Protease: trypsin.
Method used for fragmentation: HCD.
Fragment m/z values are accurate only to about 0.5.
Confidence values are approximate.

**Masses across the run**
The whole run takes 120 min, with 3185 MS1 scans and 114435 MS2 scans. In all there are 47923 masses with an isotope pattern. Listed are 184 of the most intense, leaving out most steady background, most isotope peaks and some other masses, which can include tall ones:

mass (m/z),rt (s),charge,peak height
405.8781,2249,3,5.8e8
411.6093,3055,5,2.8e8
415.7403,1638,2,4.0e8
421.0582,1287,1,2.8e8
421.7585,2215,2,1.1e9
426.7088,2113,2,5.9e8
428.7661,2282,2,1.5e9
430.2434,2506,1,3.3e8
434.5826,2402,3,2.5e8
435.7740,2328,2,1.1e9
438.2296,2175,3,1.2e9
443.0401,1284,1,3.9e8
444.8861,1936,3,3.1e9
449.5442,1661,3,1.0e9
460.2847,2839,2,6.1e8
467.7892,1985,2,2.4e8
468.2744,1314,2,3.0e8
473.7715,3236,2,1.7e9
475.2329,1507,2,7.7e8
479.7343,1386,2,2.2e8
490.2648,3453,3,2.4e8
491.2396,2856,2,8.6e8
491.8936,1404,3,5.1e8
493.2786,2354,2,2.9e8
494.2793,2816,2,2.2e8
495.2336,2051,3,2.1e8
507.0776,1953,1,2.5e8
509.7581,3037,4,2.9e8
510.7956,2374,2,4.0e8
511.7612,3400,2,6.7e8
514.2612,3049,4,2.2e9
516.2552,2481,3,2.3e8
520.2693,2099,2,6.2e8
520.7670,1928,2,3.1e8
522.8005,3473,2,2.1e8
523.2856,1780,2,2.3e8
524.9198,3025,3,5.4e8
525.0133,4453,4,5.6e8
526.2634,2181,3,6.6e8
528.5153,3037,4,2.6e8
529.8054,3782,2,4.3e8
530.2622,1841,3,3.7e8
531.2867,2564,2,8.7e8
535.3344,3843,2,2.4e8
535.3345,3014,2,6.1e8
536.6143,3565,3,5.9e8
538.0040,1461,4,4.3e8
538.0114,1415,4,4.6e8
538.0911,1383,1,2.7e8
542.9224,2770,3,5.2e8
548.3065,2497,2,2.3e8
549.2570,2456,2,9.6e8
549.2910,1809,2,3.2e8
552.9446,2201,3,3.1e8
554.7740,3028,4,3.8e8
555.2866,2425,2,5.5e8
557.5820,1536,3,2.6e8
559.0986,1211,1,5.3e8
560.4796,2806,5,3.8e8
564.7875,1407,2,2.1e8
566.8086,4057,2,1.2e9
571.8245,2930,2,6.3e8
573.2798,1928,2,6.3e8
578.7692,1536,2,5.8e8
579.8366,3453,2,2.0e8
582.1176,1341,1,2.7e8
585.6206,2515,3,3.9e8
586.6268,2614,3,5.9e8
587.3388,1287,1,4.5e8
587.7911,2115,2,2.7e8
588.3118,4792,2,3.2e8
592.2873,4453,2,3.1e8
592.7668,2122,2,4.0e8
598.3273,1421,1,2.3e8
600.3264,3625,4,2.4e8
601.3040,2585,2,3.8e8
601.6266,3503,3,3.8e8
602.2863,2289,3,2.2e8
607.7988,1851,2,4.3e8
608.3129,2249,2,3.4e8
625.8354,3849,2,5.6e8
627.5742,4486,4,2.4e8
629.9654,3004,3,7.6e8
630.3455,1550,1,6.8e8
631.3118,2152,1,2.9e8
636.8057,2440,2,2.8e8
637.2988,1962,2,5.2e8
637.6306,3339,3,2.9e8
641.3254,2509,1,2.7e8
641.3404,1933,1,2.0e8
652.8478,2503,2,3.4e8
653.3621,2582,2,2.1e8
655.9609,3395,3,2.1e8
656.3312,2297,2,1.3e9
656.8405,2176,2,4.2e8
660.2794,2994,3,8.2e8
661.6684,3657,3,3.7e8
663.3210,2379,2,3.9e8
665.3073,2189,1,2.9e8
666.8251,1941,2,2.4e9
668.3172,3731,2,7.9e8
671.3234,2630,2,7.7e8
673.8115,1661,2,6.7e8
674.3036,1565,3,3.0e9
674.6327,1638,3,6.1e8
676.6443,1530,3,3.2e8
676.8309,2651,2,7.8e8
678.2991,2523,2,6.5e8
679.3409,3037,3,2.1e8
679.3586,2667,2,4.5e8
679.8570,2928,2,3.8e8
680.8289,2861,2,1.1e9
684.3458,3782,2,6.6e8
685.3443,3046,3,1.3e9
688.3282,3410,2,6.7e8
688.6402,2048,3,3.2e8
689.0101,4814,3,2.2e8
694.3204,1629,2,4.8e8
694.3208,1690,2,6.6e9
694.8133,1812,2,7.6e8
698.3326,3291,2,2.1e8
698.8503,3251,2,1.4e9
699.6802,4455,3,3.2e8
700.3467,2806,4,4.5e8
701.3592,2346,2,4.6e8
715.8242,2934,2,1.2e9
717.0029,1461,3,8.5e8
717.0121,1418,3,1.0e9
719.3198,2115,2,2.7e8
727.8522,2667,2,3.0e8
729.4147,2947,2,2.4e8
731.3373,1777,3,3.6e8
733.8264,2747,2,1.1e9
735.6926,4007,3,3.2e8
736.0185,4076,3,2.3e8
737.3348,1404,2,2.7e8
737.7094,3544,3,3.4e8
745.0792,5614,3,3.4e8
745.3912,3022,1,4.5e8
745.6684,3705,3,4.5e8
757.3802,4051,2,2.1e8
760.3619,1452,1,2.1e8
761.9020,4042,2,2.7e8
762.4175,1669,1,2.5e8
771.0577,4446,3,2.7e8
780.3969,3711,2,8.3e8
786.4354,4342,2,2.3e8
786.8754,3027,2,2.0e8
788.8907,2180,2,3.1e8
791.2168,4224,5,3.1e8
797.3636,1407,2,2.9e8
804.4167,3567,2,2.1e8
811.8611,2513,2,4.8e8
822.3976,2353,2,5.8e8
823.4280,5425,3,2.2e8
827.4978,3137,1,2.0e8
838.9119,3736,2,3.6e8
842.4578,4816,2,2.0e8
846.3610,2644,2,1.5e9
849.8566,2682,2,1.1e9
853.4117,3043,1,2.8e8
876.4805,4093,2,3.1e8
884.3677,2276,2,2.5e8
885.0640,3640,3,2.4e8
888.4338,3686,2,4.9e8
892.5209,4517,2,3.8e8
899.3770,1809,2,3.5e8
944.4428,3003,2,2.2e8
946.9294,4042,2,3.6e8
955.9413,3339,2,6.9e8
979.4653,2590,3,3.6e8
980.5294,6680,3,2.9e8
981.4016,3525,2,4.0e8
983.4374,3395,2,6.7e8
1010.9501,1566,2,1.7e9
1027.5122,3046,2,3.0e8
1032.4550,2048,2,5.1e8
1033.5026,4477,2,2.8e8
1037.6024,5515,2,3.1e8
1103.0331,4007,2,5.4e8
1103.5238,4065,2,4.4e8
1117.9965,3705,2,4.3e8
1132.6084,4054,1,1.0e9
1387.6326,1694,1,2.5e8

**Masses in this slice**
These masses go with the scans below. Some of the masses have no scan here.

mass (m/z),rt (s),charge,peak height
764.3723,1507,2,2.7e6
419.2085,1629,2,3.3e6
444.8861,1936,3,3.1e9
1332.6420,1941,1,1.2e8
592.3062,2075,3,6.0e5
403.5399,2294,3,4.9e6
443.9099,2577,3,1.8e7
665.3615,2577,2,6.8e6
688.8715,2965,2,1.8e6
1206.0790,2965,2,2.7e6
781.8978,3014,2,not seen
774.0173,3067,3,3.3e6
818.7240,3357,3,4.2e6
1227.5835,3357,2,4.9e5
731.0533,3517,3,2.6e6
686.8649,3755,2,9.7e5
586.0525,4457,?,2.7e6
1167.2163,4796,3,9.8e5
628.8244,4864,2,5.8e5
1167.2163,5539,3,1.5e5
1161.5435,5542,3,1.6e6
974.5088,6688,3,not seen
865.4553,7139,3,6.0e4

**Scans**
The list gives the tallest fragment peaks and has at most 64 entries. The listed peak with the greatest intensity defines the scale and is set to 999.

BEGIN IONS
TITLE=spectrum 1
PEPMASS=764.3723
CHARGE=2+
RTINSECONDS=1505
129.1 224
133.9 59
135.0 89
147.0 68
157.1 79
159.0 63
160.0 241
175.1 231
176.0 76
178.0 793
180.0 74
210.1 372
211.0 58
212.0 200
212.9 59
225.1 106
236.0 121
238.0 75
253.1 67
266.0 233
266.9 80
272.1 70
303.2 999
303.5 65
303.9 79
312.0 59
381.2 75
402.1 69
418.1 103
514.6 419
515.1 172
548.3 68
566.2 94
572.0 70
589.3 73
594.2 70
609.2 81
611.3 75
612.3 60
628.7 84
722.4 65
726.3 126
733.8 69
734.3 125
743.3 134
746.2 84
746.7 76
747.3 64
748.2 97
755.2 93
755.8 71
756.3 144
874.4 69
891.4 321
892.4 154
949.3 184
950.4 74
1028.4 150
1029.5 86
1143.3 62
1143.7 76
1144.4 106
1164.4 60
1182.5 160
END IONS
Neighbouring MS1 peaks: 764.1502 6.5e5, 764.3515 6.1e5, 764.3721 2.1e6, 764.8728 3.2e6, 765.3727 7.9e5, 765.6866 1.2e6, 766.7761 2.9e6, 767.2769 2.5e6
Identified fragments: 129.1 (a1); 175.1 (y1); 272.1 (b2); 303.2 (y2); 418.1 (y3); 514.6 (y8++); 609.2 (a5); 628.7 (y10++); 746.2 (y6-NH3); 748.2 (b6-NH3); 755.2 (p-H2O++); 756.3 (p-NH3++); 874.4 (y7-NH3); 891.4 (y7); 892.4 (y7 isotope); 1028.4 (y8); 1029.5 (y8 isotope); 1143.3 (y9)
First choice: (carb)-LDLDHKSEEDKR, 80%

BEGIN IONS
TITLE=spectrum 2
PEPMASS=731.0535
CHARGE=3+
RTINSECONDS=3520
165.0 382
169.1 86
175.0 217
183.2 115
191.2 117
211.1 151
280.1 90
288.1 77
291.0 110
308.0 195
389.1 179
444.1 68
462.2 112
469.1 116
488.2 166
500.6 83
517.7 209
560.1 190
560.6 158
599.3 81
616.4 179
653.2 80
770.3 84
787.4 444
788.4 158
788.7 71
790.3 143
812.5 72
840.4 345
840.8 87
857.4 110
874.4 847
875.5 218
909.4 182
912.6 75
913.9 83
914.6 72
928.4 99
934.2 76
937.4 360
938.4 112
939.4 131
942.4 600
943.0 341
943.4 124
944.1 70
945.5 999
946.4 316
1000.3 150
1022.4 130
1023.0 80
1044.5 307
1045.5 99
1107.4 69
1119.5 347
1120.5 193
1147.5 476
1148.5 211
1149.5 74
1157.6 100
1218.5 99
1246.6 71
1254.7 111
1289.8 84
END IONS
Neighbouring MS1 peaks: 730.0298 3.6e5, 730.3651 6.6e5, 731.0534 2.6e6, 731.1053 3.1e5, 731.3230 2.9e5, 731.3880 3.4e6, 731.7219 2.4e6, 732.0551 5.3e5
Identified fragments: 175.0 (y1); 183.2 (b3++); 280.1 (a2); 288.1 (y2); 308.0 (b2); 389.1 (y3); 469.1 (b8++); 488.2 (y4); 517.7 (b9++); 599.3 (y5-NH3); 616.4 (y5); 770.3 (y7-NH3); 787.4 (y7); 788.7 (b15++); 790.3 (y15++); 857.4 (y8-NH3); 874.4 (y8); 875.5 (y8 isotope); 909.4 (a8); 913.9 (y17++); 928.4 (y9-NH3); 937.4 (b8); 938.4 (b8 isotope); 942.4 (y18++); 945.5 (y9); 946.4 (y9 isotope); 1022.4 (y19++); 1044.5 (y10); 1045.5 (y10 isotope); 1147.5 (b10); 1148.5 (b10 isotope); 1157.6 (y11); 1246.6 (b11); 1254.7 (y12)
First choice: FC(cam)GTFRPAPLVASGNQVTLR, 99%

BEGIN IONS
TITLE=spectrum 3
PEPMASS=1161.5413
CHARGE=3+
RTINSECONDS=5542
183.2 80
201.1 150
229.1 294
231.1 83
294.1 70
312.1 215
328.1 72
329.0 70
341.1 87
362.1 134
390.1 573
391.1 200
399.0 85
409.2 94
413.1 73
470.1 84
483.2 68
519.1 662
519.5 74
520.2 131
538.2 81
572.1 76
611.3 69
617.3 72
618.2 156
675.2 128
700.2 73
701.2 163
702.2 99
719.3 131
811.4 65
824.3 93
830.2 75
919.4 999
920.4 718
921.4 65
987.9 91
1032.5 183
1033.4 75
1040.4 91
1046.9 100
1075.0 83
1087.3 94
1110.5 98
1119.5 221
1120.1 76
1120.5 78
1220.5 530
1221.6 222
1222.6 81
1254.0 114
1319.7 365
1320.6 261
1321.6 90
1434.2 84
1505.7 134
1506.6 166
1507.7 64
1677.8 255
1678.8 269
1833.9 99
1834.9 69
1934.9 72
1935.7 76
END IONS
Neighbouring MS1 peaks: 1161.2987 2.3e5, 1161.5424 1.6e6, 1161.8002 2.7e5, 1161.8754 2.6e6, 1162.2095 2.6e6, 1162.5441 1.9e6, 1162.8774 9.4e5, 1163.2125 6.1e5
Identified fragments: 362.1 (a3); 390.1 (b3); 391.1 (b3 isotope); 409.2 (y3); 519.1 (b4); 538.2 (y4); 618.2 (b5); 675.2 (y5); 701.2 (b6-H2O); 719.3 (b6); 919.4 (y7); 920.4 (y7 isotope); 1032.5 (y8); 1033.4 (y8 isotope); 1075.0 (y21++); 1110.5 (y22++); 1119.5 (y9); 1220.5 (y10); 1221.6 (y10 isotope); 1254.0 (y25++); 1319.7 (y11); 1320.6 (y11 isotope); 1505.7 (y13); 1677.8 (y15); 1678.8 (y15 isotope); 1833.9 (y17); 1834.9 (y17 isotope); 1934.9 (y18); 1935.7 (y18 isotope)
First choice: C(pyrocam)FVEVTEEGTEAAAATGVGDSVVTSLPFHESFR, 70%

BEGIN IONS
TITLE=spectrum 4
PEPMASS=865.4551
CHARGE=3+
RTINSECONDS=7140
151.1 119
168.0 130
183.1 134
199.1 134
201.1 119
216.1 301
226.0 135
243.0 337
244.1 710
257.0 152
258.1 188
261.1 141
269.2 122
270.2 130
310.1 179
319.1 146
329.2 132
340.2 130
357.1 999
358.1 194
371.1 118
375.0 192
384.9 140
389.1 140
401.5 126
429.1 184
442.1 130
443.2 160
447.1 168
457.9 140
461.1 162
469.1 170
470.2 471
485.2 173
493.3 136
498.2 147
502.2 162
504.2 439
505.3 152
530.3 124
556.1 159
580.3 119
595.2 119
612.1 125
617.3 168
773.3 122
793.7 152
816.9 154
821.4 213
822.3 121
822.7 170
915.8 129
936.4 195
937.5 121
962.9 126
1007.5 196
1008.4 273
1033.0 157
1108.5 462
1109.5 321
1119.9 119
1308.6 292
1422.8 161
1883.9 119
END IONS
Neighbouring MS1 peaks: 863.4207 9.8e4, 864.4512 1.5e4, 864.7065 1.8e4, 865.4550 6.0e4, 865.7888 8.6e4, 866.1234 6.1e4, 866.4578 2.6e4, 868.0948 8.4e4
Identified fragments: 216.1 (a2); 226.0 (b2-H2O); 244.1 (b2); 310.1 (y2); 329.2 (a3); 340.2 (b3-NH3); 357.1 (b3); 358.1 (b3 isotope); 429.1 (y3-H2O); 447.1 (y3); 470.2 (b4); 504.2 (y4); 505.3 (y4 isotope); 617.3 (y5); 821.4 (y7); 822.3 (y7 isotope); 915.8 (b17++); 936.4 (y8); 937.5 (y8 isotope); 1007.5 (y9); 1108.5 (y10); 1109.5 (y10 isotope); 1119.9 (y20++); 1308.6 (y12); 1883.9 (y17)
First choice: NELLIQFLSDLSLTADGFIGHYK, 99%

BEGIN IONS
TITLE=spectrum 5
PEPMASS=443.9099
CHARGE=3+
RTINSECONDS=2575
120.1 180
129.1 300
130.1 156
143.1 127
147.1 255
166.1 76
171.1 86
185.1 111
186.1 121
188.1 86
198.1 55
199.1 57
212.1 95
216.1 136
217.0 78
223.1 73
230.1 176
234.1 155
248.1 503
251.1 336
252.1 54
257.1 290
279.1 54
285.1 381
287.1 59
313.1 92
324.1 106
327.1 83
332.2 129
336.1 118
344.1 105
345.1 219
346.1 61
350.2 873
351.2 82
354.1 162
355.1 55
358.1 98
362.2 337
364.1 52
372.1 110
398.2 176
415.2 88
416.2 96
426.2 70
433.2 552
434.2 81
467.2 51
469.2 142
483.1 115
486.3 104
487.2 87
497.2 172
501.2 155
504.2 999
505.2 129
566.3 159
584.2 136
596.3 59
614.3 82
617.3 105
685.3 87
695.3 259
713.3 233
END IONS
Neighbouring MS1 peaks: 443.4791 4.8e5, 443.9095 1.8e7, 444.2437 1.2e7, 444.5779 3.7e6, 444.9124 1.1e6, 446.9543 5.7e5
Identified fragments: 120.1 (imm(F)); 129.1 (y1-H2O); 147.1 (y1); 185.1 (a2); 230.1 (y2-H2O); 248.1 (y2); 332.2 (b3-H2O); 344.1 (y3-H2O); 345.1 (y3-NH3); 350.2 (b3); 351.2 (b3 isotope); 362.2 (y3); 415.2 (y4-H2O); 416.2 (y4-NH3); 433.2 (y4); 434.2 (y4 isotope); 486.3 (y5-H2O); 497.2 (b4); 504.2 (y5); 505.2 (y5 isotope); 566.3 (b5-H2O); 584.2 (b5); 617.3 (y6); 695.3 (b6-H2O); 713.3 (b6)
First choice: VLHFSEIAANTK, 99%

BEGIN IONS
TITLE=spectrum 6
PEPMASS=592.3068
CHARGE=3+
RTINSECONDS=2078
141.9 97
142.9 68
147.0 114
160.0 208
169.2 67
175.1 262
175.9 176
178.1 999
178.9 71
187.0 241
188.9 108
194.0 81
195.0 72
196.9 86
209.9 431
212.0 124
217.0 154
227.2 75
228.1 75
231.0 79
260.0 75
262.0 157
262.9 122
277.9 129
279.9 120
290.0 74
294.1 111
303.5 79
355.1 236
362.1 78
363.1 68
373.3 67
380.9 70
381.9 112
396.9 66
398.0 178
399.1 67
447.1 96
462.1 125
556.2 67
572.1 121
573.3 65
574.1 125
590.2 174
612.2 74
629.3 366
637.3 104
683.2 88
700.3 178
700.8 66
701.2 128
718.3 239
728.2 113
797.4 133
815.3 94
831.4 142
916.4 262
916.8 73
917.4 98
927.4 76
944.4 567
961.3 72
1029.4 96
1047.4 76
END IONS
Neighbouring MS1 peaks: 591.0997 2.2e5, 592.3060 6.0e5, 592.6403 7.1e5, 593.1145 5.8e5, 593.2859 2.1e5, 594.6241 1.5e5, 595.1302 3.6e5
Identified fragments: 175.1 (y1); 290.0 (y2); 462.1 (y4); 574.1 (y10++); 590.2 (y5); 612.2 (b6-NH3); 629.3 (b6); 700.3 (y6-H2O or a7); 718.3 (y6); 728.2 (b7); 797.4 (b8-H2O); 815.3 (b8); 831.4 (y7); 944.4 (b9); 1047.4 (y9)
First choice: RQLSSGVSEIQQTADR, 99%

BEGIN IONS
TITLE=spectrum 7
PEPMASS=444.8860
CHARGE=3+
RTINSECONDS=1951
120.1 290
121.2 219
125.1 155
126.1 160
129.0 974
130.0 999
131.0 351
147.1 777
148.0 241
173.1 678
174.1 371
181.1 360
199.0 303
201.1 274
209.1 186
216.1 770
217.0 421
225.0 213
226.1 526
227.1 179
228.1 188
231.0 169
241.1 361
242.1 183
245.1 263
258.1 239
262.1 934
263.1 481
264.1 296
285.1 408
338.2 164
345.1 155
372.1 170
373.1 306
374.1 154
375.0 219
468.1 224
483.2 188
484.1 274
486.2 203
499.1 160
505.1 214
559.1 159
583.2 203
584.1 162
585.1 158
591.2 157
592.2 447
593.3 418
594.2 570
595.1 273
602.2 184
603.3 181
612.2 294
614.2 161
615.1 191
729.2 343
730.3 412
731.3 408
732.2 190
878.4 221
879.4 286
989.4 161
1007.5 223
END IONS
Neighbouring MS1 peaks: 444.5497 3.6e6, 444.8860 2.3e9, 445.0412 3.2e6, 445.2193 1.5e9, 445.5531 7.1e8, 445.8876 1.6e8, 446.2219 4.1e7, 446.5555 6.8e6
Identified fragments: 129.0 (y1-H2O); 147.1 (y1); 173.1 (b3++); 199.0 (b2-H2O); 258.1 (y2-H2O); 345.1 (b3); 373.1 (y8+++); 559.1 (y8++); 594.2 (b9++)
First choice: ESKTREYYEK, 90%

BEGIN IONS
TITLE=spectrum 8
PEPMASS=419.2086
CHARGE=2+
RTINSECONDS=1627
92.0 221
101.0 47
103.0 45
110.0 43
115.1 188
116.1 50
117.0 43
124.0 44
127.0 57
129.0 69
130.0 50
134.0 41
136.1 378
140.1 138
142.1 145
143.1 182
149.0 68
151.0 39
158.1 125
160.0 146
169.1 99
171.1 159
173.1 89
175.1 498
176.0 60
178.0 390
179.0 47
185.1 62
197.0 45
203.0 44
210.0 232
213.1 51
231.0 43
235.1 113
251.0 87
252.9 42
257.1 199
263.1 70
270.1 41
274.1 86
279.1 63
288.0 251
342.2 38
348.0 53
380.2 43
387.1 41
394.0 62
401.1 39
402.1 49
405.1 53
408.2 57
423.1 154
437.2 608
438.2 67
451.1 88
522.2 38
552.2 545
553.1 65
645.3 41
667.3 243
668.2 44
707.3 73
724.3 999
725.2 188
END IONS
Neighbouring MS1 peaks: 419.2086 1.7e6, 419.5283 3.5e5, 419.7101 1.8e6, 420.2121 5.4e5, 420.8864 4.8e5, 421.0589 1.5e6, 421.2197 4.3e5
Identified fragments: 136.1 (imm(Y)); 143.1 (a2); 158.1 (y1-NH3); 171.1 (b2); 175.1 (y1); 257.1 (y2-NH3); 274.1 (y2); 401.1 (b4); 437.2 (y3); 438.2 (y3 isotope); 552.2 (y4); 553.1 (y4 isotope); 645.3 (b6-H2O); 667.3 (y5); 668.2 (y5 isotope); 707.3 (y6-NH3); 724.3 (y6); 725.2 (y6 isotope)
First choice: LGDDYVR, 99%

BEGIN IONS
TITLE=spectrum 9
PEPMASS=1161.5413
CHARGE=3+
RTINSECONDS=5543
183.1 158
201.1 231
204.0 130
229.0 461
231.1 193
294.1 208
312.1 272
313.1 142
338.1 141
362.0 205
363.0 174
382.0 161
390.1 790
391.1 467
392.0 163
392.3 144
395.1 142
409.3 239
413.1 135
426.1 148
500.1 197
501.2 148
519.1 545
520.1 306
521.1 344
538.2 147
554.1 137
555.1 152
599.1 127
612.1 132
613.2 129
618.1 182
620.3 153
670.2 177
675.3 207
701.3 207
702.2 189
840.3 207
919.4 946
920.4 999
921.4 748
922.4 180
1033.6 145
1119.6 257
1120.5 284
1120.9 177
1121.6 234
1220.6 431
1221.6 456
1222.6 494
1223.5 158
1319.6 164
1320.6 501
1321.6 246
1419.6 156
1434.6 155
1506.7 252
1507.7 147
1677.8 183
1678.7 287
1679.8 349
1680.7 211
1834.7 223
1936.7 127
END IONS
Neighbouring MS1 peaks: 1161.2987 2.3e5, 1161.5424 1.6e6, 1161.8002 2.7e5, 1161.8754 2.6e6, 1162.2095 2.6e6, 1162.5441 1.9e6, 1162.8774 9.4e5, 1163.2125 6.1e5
Identified fragments: 338.1 (y5++); 362.0 (a3); 390.1 (b3); 409.3 (y3); 519.1 (b4); 538.2 (y4); 612.1 (y17+++); 618.1 (b5); 675.3 (y5); 919.4 (y7); 1119.6 (y9); 1220.6 (y10); 1319.6 (y11); 1677.8 (y15)
First choice: C(pyrocam)FVEVTEEGTEAAAATGVGDSVVTSLPFHESFR, 40%

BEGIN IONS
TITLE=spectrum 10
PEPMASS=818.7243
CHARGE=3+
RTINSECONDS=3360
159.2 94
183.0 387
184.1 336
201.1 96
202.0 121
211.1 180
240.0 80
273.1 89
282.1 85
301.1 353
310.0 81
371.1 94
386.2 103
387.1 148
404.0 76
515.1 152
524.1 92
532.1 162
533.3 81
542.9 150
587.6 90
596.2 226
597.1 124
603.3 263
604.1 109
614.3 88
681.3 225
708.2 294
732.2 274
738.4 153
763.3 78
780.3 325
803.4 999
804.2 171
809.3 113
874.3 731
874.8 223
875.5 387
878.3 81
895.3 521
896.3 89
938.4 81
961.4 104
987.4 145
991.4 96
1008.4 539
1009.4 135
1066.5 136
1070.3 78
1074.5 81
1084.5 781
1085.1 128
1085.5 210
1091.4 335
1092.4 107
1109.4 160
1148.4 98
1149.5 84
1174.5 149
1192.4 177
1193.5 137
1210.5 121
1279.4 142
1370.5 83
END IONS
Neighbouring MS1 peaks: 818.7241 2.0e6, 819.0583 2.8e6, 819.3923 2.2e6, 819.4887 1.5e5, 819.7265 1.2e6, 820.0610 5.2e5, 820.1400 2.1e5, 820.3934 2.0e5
Identified fragments: 202.0 (b2); 273.1 (a3); 301.1 (b3); 386.2 (y3-H2O); 404.0 (y3); 532.1 (y4); 542.9 (y10++); 603.3 (y5); 604.1 (y5 isotope); 681.3 (b7); 732.2 (y6); 763.3 (b8-NH3); 780.3 (b8); 803.4 (y7); 804.2 (y7 isotope); 874.3 (y8); 895.3 (b9); 896.3 (b9 isotope); 987.4 (y9); 1008.4 (b10); 1009.4 (b10 isotope); 1066.5 (y10-H2O); 1084.5 (y10); 1091.4 (b11-H2O); 1092.4 (b11-H2O isotope); 1109.4 (b11); 1210.5 (b12); 1370.5 (b13)
First choice: (carb)-SAVAGDHVDLTTC(cam)PLAAEAQQEK, 70%

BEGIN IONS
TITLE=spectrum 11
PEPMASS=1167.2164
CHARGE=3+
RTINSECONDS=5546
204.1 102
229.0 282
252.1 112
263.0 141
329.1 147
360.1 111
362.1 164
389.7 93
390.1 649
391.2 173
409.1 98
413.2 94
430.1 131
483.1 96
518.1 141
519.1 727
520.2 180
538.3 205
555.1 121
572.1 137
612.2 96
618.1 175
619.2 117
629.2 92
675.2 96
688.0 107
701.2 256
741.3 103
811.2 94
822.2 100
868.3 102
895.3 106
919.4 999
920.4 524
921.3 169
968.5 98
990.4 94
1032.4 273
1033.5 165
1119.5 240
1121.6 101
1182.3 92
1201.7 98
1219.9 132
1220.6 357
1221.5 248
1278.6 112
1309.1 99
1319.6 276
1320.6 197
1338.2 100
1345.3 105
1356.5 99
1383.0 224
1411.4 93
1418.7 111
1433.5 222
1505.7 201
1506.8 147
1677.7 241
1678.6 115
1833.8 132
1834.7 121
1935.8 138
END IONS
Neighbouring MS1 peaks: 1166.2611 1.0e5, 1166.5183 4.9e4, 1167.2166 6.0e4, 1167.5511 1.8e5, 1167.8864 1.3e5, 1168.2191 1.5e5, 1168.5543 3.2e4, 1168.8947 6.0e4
Identified fragments: 409.1 (y3); 518.1 (b4-H2O); 538.3 (y4); 612.2 (y17+++); 675.2 (y5); 811.2 (y14++ or y24-H2O+++); 822.2 (y6); 919.4 (y7); 920.4 (y7 isotope); 1032.4 (y8 or b21-H2O++); 1119.5 (y9); 1220.6 (y10); 1221.5 (y10 isotope); 1309.1 (y26-H2O++); 1319.6 (y11); 1320.6 (y11 isotope); 1383.0 (y27++); 1418.7 (y12); 1433.5 (y28++); 1505.7 (y13); 1506.8 (y13 isotope); 1677.7 (y15); 1678.6 (y15 isotope); 1833.8 (y17); 1834.7 (y17 isotope)
First choice: C(cam)FVEVTEEGTEAAAATGVGDSVVTSLPFHESFR, 99%

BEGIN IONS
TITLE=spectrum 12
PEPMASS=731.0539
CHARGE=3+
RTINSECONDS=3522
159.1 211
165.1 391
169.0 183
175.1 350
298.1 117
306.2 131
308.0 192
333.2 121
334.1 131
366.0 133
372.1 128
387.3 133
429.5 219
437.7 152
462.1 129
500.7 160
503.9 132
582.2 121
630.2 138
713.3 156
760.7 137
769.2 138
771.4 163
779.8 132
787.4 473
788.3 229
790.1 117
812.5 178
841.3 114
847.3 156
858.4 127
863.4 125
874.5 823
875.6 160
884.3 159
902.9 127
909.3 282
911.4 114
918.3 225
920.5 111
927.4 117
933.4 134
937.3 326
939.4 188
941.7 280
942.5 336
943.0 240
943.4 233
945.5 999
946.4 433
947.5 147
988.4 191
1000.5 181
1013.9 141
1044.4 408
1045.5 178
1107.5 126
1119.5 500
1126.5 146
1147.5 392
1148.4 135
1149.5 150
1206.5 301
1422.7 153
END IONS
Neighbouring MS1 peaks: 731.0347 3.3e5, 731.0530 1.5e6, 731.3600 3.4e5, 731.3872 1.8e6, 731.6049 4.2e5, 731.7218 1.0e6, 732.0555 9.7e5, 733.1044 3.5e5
The same precursor as scan 2 and at about the same time. The peaks in common include that scan's b10, y1, y7, y8, y9, y10, y15++ and y18++.
Identified fragments: 175.1 (y1); 308.0 (b2); 372.1 (y3-NH3); 437.7 (y8++); 713.3 (y6-NH3); 769.2 (b6); 787.4 (y7); 790.1 (y15++); 863.4 (y16++); 874.5 (y8); 875.6 (y8 isotope); 909.3 (a8); 927.4 (y9-H2O); 937.3 (b8); 942.5 (y18++); 945.5 (y9); 946.4 (y9 isotope); 1044.4 (y10); 1045.5 (y10 isotope); 1147.5 (b10); 1148.4 (b10 isotope); 1422.7 (y14)
First choice: FC(cam)GTFRPAPLVASGNQVTLR, 99%

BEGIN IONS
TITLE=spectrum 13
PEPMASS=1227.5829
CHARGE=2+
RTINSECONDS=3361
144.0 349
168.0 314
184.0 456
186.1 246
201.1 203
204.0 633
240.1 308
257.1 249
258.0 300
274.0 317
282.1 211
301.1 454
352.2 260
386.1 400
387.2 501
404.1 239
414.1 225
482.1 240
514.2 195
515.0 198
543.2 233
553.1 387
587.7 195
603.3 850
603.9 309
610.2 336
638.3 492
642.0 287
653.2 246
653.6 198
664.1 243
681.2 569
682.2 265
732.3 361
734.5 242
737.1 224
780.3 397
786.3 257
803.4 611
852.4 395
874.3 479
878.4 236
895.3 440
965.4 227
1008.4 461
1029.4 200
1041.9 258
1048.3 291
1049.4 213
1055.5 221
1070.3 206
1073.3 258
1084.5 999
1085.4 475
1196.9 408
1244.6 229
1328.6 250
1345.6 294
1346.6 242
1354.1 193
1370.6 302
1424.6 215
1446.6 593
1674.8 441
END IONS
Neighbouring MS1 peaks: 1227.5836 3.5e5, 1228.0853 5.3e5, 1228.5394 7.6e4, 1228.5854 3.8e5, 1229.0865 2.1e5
Identified fragments: 184.0 (b2-H2O); 258.0 (y2-H2O); 301.1 (b3); 387.2 (y3-NH3); 404.1 (y3); 514.2 (y4-H2O); 603.3 (y5); 653.2 (a7); 681.2 (b7); 682.2 (b7 isotope); 732.3 (y6); 734.5 (b14++); 780.3 (b8); 786.3 (y7-NH3); 803.4 (y7); 874.3 (y8); 878.4 (y16-H2O++ or b9-NH3); 895.3 (b9); 1008.4 (b10); 1041.9 (y19++); 1084.5 (y10); 1085.4 (y10 isotope); 1244.6 (y11); 1328.6 (y12-NH3); 1345.6 (y12); 1346.6 (y12 isotope); 1370.6 (b13); 1446.6 (y13); 1674.8 (y15)
First choice: (carb)-SAVAGDHVDLTTC(cam)PLAAEAQQEK, 75%

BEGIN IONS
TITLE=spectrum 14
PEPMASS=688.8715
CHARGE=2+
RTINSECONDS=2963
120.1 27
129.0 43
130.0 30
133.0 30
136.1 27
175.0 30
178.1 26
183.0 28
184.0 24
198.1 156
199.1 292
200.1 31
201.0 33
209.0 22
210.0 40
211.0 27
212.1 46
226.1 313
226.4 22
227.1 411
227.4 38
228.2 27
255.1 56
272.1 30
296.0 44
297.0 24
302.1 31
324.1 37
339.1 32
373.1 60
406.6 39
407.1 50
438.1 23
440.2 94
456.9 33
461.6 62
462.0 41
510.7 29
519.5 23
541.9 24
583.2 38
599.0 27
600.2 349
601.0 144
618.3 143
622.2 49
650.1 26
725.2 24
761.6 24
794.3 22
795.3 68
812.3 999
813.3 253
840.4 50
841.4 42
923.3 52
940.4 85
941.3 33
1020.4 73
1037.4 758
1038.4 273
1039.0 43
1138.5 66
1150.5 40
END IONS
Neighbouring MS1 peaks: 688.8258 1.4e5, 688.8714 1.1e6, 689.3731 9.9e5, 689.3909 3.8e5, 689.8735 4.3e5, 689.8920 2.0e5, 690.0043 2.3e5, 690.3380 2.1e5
Identified fragments: 175.0 (y1); 199.1 (a2); 209.0 (b2-H2O); 227.1 (b2); 255.1 (y2-NH3); 272.1 (y2); 440.2 (y4); 583.2 (y5-NH3); 600.2 (y5); 794.3 (y7-H2O); 795.3 (y7-NH3); 812.3 (y7); 813.3 (y7 isotope); 923.3 (y8-NH3); 940.4 (y8); 941.3 (y8 isotope); 1020.4 (y9-NH3); 1037.4 (y9); 1038.4 (y9 isotope); 1150.5 (y10)
First choice: LLLPQPDC(cam)PAPR, 99%

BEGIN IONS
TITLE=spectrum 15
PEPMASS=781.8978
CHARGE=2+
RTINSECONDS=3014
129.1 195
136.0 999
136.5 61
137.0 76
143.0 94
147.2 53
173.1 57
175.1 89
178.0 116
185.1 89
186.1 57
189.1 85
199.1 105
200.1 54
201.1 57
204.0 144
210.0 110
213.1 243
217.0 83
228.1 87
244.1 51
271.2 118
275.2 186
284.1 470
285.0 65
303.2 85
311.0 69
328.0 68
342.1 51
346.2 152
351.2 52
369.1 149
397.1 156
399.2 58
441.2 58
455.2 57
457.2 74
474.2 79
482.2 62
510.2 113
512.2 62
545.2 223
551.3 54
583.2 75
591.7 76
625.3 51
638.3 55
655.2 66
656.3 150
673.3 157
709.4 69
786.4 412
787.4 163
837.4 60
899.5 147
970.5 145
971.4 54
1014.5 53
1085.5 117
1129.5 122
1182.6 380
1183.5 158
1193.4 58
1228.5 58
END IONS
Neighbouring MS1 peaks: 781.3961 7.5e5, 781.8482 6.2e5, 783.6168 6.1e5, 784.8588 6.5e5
Identified fragments: 129.1 (y1-H2O); 136.0 (imm(Y)); 147.2 (y1); 189.1 (a2); 199.1 (b2-H2O); 204.0 (y2); 217.0 (b2); 275.2 (y3); 346.2 (y4); 457.2 (y5-NH3); 474.2 (y5); 545.2 (y6); 656.3 (y7-NH3); 673.3 (y7); 786.4 (y8); 787.4 (y8 isotope); 899.5 (y9); 970.5 (y10); 971.4 (y10 isotope); 1085.5 (y11); 1182.6 (y12); 1183.5 (y12 isotope)
First choice: DTYPDAILQAQAAGK selected as M+1, 99%

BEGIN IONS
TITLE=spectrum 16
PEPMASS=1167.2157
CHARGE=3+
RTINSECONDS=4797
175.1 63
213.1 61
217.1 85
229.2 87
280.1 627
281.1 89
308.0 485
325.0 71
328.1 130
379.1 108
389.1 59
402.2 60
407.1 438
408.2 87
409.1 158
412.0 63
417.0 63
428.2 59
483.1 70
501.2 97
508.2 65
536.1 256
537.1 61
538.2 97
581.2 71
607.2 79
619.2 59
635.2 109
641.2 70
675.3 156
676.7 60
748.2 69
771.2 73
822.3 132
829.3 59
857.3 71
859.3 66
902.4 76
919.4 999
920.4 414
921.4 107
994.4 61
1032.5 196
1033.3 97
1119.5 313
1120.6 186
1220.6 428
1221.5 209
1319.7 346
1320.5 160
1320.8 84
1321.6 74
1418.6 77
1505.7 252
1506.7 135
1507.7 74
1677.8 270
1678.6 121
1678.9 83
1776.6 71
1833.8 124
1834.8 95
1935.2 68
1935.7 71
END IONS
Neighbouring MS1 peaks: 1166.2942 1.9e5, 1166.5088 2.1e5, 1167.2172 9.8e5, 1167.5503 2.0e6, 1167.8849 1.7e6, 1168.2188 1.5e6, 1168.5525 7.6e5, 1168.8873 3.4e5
Same precursor as scan 11, but 12 min earlier. Shared peaks include scan 11's y7, y9, y10, y11, y12, y13, y15 and y17.
Identified fragments: 175.1 (y1); 280.1 (a2); 308.0 (b2); 379.1 (a3); 389.1 (b3-H2O); 407.1 (b3); 408.2 (b3 isotope); 409.1 (y3); 508.2 (a4); 536.1 (b4); 537.1 (b4 isotope); 538.2 (y4); 607.2 (a5); 635.2 (b5); 641.2 (b11++); 675.3 (y5); 822.3 (y6); 902.4 (y7-NH3); 919.4 (y7); 920.4 (y7 isotope); 994.4 (b8); 1032.5 (y8); 1119.5 (y9); 1120.6 (y9 isotope); 1220.6 (y10); 1221.5 (y10 isotope); 1319.7 (y11); 1320.5 (y11 isotope); 1418.6 (y12); 1505.7 (y13); 1506.7 (y13 isotope); 1677.8 (y15); 1678.6 (y15 isotope); 1833.8 (y17); 1834.8 (y17 isotope)
First choice: C(cam)FVEVTEEGTEAAAATGVGDSVVTSLPFHESFR, 99%

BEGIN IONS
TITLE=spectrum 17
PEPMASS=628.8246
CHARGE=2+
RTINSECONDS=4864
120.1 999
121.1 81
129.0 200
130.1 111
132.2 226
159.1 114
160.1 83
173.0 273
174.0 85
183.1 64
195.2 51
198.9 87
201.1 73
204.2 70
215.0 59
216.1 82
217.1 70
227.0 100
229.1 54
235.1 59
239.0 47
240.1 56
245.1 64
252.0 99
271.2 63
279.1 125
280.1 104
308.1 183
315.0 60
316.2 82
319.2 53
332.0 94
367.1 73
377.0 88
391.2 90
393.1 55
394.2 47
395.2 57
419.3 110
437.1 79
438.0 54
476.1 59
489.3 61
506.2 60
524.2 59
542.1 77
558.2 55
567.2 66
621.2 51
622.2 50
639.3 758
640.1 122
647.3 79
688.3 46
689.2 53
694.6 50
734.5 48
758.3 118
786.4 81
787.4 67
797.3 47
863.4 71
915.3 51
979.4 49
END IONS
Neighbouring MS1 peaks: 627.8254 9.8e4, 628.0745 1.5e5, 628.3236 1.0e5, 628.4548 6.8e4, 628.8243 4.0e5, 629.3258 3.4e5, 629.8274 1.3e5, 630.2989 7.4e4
Identified fragments: 120.1 (imm(F)); 132.2 (y1); 198.9 (a2); 227.0 (b2); 279.1 (y2); 419.3 (b4-H2O); 437.1 (b4); 647.3 (b6); 734.5 (b7); 863.4 (b8)
First choice: EPLPPLSEDFL, 99%

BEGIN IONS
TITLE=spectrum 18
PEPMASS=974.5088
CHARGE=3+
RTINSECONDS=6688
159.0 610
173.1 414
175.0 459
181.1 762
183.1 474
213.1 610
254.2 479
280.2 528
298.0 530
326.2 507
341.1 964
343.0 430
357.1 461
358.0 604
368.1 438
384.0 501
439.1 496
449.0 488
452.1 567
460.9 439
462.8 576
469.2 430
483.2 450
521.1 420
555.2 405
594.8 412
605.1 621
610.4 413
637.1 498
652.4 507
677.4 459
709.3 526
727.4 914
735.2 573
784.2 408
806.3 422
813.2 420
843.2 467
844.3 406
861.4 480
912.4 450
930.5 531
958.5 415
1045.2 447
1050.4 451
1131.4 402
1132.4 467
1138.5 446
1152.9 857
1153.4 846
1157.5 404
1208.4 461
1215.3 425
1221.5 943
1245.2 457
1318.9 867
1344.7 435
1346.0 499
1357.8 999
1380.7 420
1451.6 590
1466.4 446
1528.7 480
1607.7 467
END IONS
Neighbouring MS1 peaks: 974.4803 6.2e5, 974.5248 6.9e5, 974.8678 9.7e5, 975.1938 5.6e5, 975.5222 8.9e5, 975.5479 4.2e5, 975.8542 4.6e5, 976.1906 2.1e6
Identified fragments: no assignments
First choice: not identified

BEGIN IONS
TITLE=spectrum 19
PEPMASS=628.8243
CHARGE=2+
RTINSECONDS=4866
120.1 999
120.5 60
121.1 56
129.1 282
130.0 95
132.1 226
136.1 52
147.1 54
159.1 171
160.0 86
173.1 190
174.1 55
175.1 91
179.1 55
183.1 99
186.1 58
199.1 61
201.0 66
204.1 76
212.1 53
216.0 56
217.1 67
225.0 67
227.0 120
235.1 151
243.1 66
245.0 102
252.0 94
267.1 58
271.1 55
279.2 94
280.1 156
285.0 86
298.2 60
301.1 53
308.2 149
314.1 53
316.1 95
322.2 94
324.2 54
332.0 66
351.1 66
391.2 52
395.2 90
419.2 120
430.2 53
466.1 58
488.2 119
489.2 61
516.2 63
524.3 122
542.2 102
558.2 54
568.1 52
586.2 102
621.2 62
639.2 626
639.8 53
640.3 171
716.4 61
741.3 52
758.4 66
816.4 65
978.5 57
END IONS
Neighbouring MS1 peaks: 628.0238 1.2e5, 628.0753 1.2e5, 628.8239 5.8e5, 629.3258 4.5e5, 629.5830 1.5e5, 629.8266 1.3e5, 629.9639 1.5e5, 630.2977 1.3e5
The same precursor as scan 17 and at about the same time. The peaks in common include scan 17's b2, y1 and y2.
Identified fragments: 120.1 (imm(F)); 132.1 (y1); 199.1 (a2); 227.0 (b2); 279.2 (y2); 322.2 (b3-H2O); 419.2 (b4-H2O); 516.2 (b5-H2O); 716.4 (b7-H2O); 978.5 (b9)
First choice: EPLPPLSEDFL, 50%

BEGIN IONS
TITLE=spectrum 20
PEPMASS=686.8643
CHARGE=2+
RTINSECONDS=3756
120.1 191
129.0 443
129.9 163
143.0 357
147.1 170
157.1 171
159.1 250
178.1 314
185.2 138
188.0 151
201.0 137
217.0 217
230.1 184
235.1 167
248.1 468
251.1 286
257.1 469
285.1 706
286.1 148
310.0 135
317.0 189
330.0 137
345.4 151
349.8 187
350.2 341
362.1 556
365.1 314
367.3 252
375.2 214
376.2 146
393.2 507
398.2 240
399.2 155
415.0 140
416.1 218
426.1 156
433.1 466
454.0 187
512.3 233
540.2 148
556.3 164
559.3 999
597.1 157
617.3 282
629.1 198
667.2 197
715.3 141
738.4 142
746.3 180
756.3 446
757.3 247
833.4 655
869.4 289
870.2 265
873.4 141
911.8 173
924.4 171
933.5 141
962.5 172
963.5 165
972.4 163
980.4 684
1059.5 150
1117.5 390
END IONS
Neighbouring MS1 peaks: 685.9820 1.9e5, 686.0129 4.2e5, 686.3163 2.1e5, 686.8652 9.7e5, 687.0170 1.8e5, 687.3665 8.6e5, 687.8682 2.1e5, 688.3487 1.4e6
Against scan 5, this peptide measures about 43.01 Da heavier. Recurring here: that scan's y1, y2, y3, y4 and y6. Moved by the same mass: scan 5's b3 to 393.2, b4 to 540.2, b6 to 756.3.
Identified fragments: 120.1 (imm(F)); 129.0 (y1-H2O); 143.0 (b1); 147.1 (y1); 230.1 (y2-H2O); 248.1 (y2); 362.1 (y3); 365.1 (a3); 375.2 (b3-H2O); 393.2 (b3); 416.1 (y4-NH3); 433.1 (y4); 512.3 (a4); 540.2 (b4); 559.3 (y10++); 617.3 (y6); 738.4 (b6-H2O); 746.3 (y7); 756.3 (b6); 757.3 (b6 isotope); 833.4 (y8); 869.4 (b7); 962.5 (y9-H2O); 980.4 (y9); 1117.5 (y10)
First choice: (carb)-VLHFSEIAANTK, 90%

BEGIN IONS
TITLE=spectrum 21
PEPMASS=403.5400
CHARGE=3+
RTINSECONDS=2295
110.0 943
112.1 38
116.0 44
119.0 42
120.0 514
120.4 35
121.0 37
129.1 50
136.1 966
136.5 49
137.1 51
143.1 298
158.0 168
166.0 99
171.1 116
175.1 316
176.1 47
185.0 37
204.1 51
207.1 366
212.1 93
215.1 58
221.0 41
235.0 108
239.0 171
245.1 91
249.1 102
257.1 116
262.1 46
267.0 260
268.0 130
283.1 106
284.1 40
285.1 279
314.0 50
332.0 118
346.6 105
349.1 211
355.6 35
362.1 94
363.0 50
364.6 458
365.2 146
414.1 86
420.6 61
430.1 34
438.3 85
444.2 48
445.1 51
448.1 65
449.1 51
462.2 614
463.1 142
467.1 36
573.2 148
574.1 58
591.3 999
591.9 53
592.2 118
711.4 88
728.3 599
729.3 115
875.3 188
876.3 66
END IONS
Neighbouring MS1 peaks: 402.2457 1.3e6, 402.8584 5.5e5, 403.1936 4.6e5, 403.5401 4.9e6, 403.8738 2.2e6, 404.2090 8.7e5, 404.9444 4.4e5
Identified fragments: 110.0 (imm(H)); 120.0 (imm(F)); 136.1 (imm(Y)); 143.1 (a2); 158.0 (y1-NH3); 171.1 (b2); 175.1 (y1); 245.1 (y2-NH3); 262.1 (y2); 332.0 (y3-NH3); 349.1 (y3); 355.6 (y6-H2O++); 364.6 (y6++); 438.3 (y7++); 444.2 (y4-H2O); 462.2 (y4); 463.1 (y4 isotope); 591.3 (y5); 728.3 (y6); 729.3 (y6 isotope); 875.3 (y7); 876.3 (y7 isotope)
First choice: VAYFHELSSR, 99%

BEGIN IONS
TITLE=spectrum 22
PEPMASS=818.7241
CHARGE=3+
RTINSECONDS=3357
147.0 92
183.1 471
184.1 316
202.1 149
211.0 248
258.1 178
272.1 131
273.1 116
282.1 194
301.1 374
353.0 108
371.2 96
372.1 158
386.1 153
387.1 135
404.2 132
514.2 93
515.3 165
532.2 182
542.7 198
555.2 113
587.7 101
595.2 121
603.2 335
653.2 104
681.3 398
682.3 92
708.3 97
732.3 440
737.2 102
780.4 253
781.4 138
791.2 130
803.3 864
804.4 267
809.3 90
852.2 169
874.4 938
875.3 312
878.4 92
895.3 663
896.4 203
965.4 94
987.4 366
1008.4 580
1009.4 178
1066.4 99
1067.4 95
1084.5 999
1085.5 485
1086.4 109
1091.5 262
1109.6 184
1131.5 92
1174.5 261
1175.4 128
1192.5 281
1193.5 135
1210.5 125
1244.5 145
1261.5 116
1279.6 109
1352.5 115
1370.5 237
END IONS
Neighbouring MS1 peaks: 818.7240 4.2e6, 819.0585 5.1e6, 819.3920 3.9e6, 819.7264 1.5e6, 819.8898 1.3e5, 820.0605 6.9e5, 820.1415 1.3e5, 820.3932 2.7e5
Identified fragments: 147.0 (y1); 202.1 (b2); 258.1 (y2-H2O); 301.1 (b3); 372.1 (b4); 386.1 (y3-H2O); 404.2 (y3); 532.2 (y4); 542.7 (y10++); 555.2 (b11++); 603.2 (y5); 653.2 (a7); 681.3 (b7); 682.3 (b7 isotope); 732.3 (y6); 780.4 (b8 or y14++); 791.2 (b15++); 803.3 (y7); 804.4 (y7 isotope); 874.4 (y8); 875.3 (y8 isotope); 895.3 (b9); 896.4 (b9 isotope); 987.4 (y9); 1008.4 (b10); 1009.4 (b10 isotope); 1084.5 (y10); 1085.5 (y10 isotope); 1091.5 (b11-H2O); 1109.6 (b11); 1192.5 (b12-H2O); 1193.5 (b12-H2O isotope); 1210.5 (b12); 1244.5 (y11); 1352.5 (b13-H2O); 1370.5 (b13)
First choice: (carb)-SAVAGDHVDLTTC(cam)PLAAEAQQEK, 65%

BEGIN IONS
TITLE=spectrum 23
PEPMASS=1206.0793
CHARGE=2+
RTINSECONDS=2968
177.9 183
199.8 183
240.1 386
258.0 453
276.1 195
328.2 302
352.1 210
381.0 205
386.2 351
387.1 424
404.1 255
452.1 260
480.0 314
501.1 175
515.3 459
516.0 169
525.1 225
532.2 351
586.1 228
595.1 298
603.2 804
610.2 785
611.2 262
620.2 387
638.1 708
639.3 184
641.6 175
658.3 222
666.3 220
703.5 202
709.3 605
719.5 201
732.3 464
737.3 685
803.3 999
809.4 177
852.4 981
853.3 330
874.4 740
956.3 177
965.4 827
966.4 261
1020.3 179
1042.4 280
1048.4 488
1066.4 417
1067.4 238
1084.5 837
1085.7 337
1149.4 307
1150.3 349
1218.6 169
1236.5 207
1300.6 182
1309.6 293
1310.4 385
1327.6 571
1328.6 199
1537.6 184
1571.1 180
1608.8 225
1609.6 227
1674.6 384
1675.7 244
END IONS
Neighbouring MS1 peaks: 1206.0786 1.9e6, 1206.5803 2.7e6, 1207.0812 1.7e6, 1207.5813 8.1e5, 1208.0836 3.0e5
Identified fragments: 240.1 (b3-H2O); 258.0 (b3); 276.1 (y2); 386.2 (b5); 404.1 (y3); 501.1 (b6); 532.2 (y4); 586.1 (y5-NH3); 603.2 (y5); 610.2 (a7); 620.2 (b7-H2O); 638.1 (b7); 709.3 (a8); 732.3 (y6); 737.3 (b8); 803.3 (y7); 852.4 (b9); 853.3 (b9 isotope); 874.4 (y8); 965.4 (b10); 966.4 (b10 isotope); 1042.4 (y19++); 1048.4 (b11-H2O); 1066.4 (b11); 1084.5 (y10); 1309.6 (b13-H2O); 1327.6 (b13); 1537.6 (b15); 1608.8 (b16); 1674.6 (y15); 1675.7 (y15 isotope)
First choice: SAVAGDHVDLTTC(cam)PLAAEAQQEK, 99%

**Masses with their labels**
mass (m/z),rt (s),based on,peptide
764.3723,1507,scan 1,(carb)-LDLDHKSEEDKR (uncertain)
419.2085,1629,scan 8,LGDDYVR
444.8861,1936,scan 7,ESKTREYYEK
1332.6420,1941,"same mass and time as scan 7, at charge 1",ESKTREYYEK
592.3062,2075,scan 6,RQLSSGVSEIQQTADR
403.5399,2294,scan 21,VAYFHELSSR
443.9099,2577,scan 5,VLHFSEIAANTK
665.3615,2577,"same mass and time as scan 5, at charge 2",VLHFSEIAANTK
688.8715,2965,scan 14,LLLPQPDC(cam)PAPR
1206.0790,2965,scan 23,SAVAGDHVDLTTC(cam)PLAAEAQQEK
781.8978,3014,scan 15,DTYPDAILQAQAAGK selected as M+1
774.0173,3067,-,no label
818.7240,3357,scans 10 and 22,(carb)-SAVAGDHVDLTTC(cam)PLAAEAQQEK (uncertain)
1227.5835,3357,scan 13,(carb)-SAVAGDHVDLTTC(cam)PLAAEAQQEK (uncertain)
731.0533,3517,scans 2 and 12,FC(cam)GTFRPAPLVASGNQVTLR
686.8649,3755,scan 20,(carb)-VLHFSEIAANTK
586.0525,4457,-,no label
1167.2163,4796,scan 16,C(cam)FVEVTEEGTEAAAATGVGDSVVTSLPFHESFR
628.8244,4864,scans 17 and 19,EPLPPLSEDFL
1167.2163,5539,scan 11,C(cam)FVEVTEEGTEAAAATGVGDSVVTSLPFHESFR
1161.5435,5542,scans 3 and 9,C(pyrocam)FVEVTEEGTEAAAATGVGDSVVTSLPFHESFR (uncertain)
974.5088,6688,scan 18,no label
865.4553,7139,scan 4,NELLIQFLSDLSLTADGFIGHYK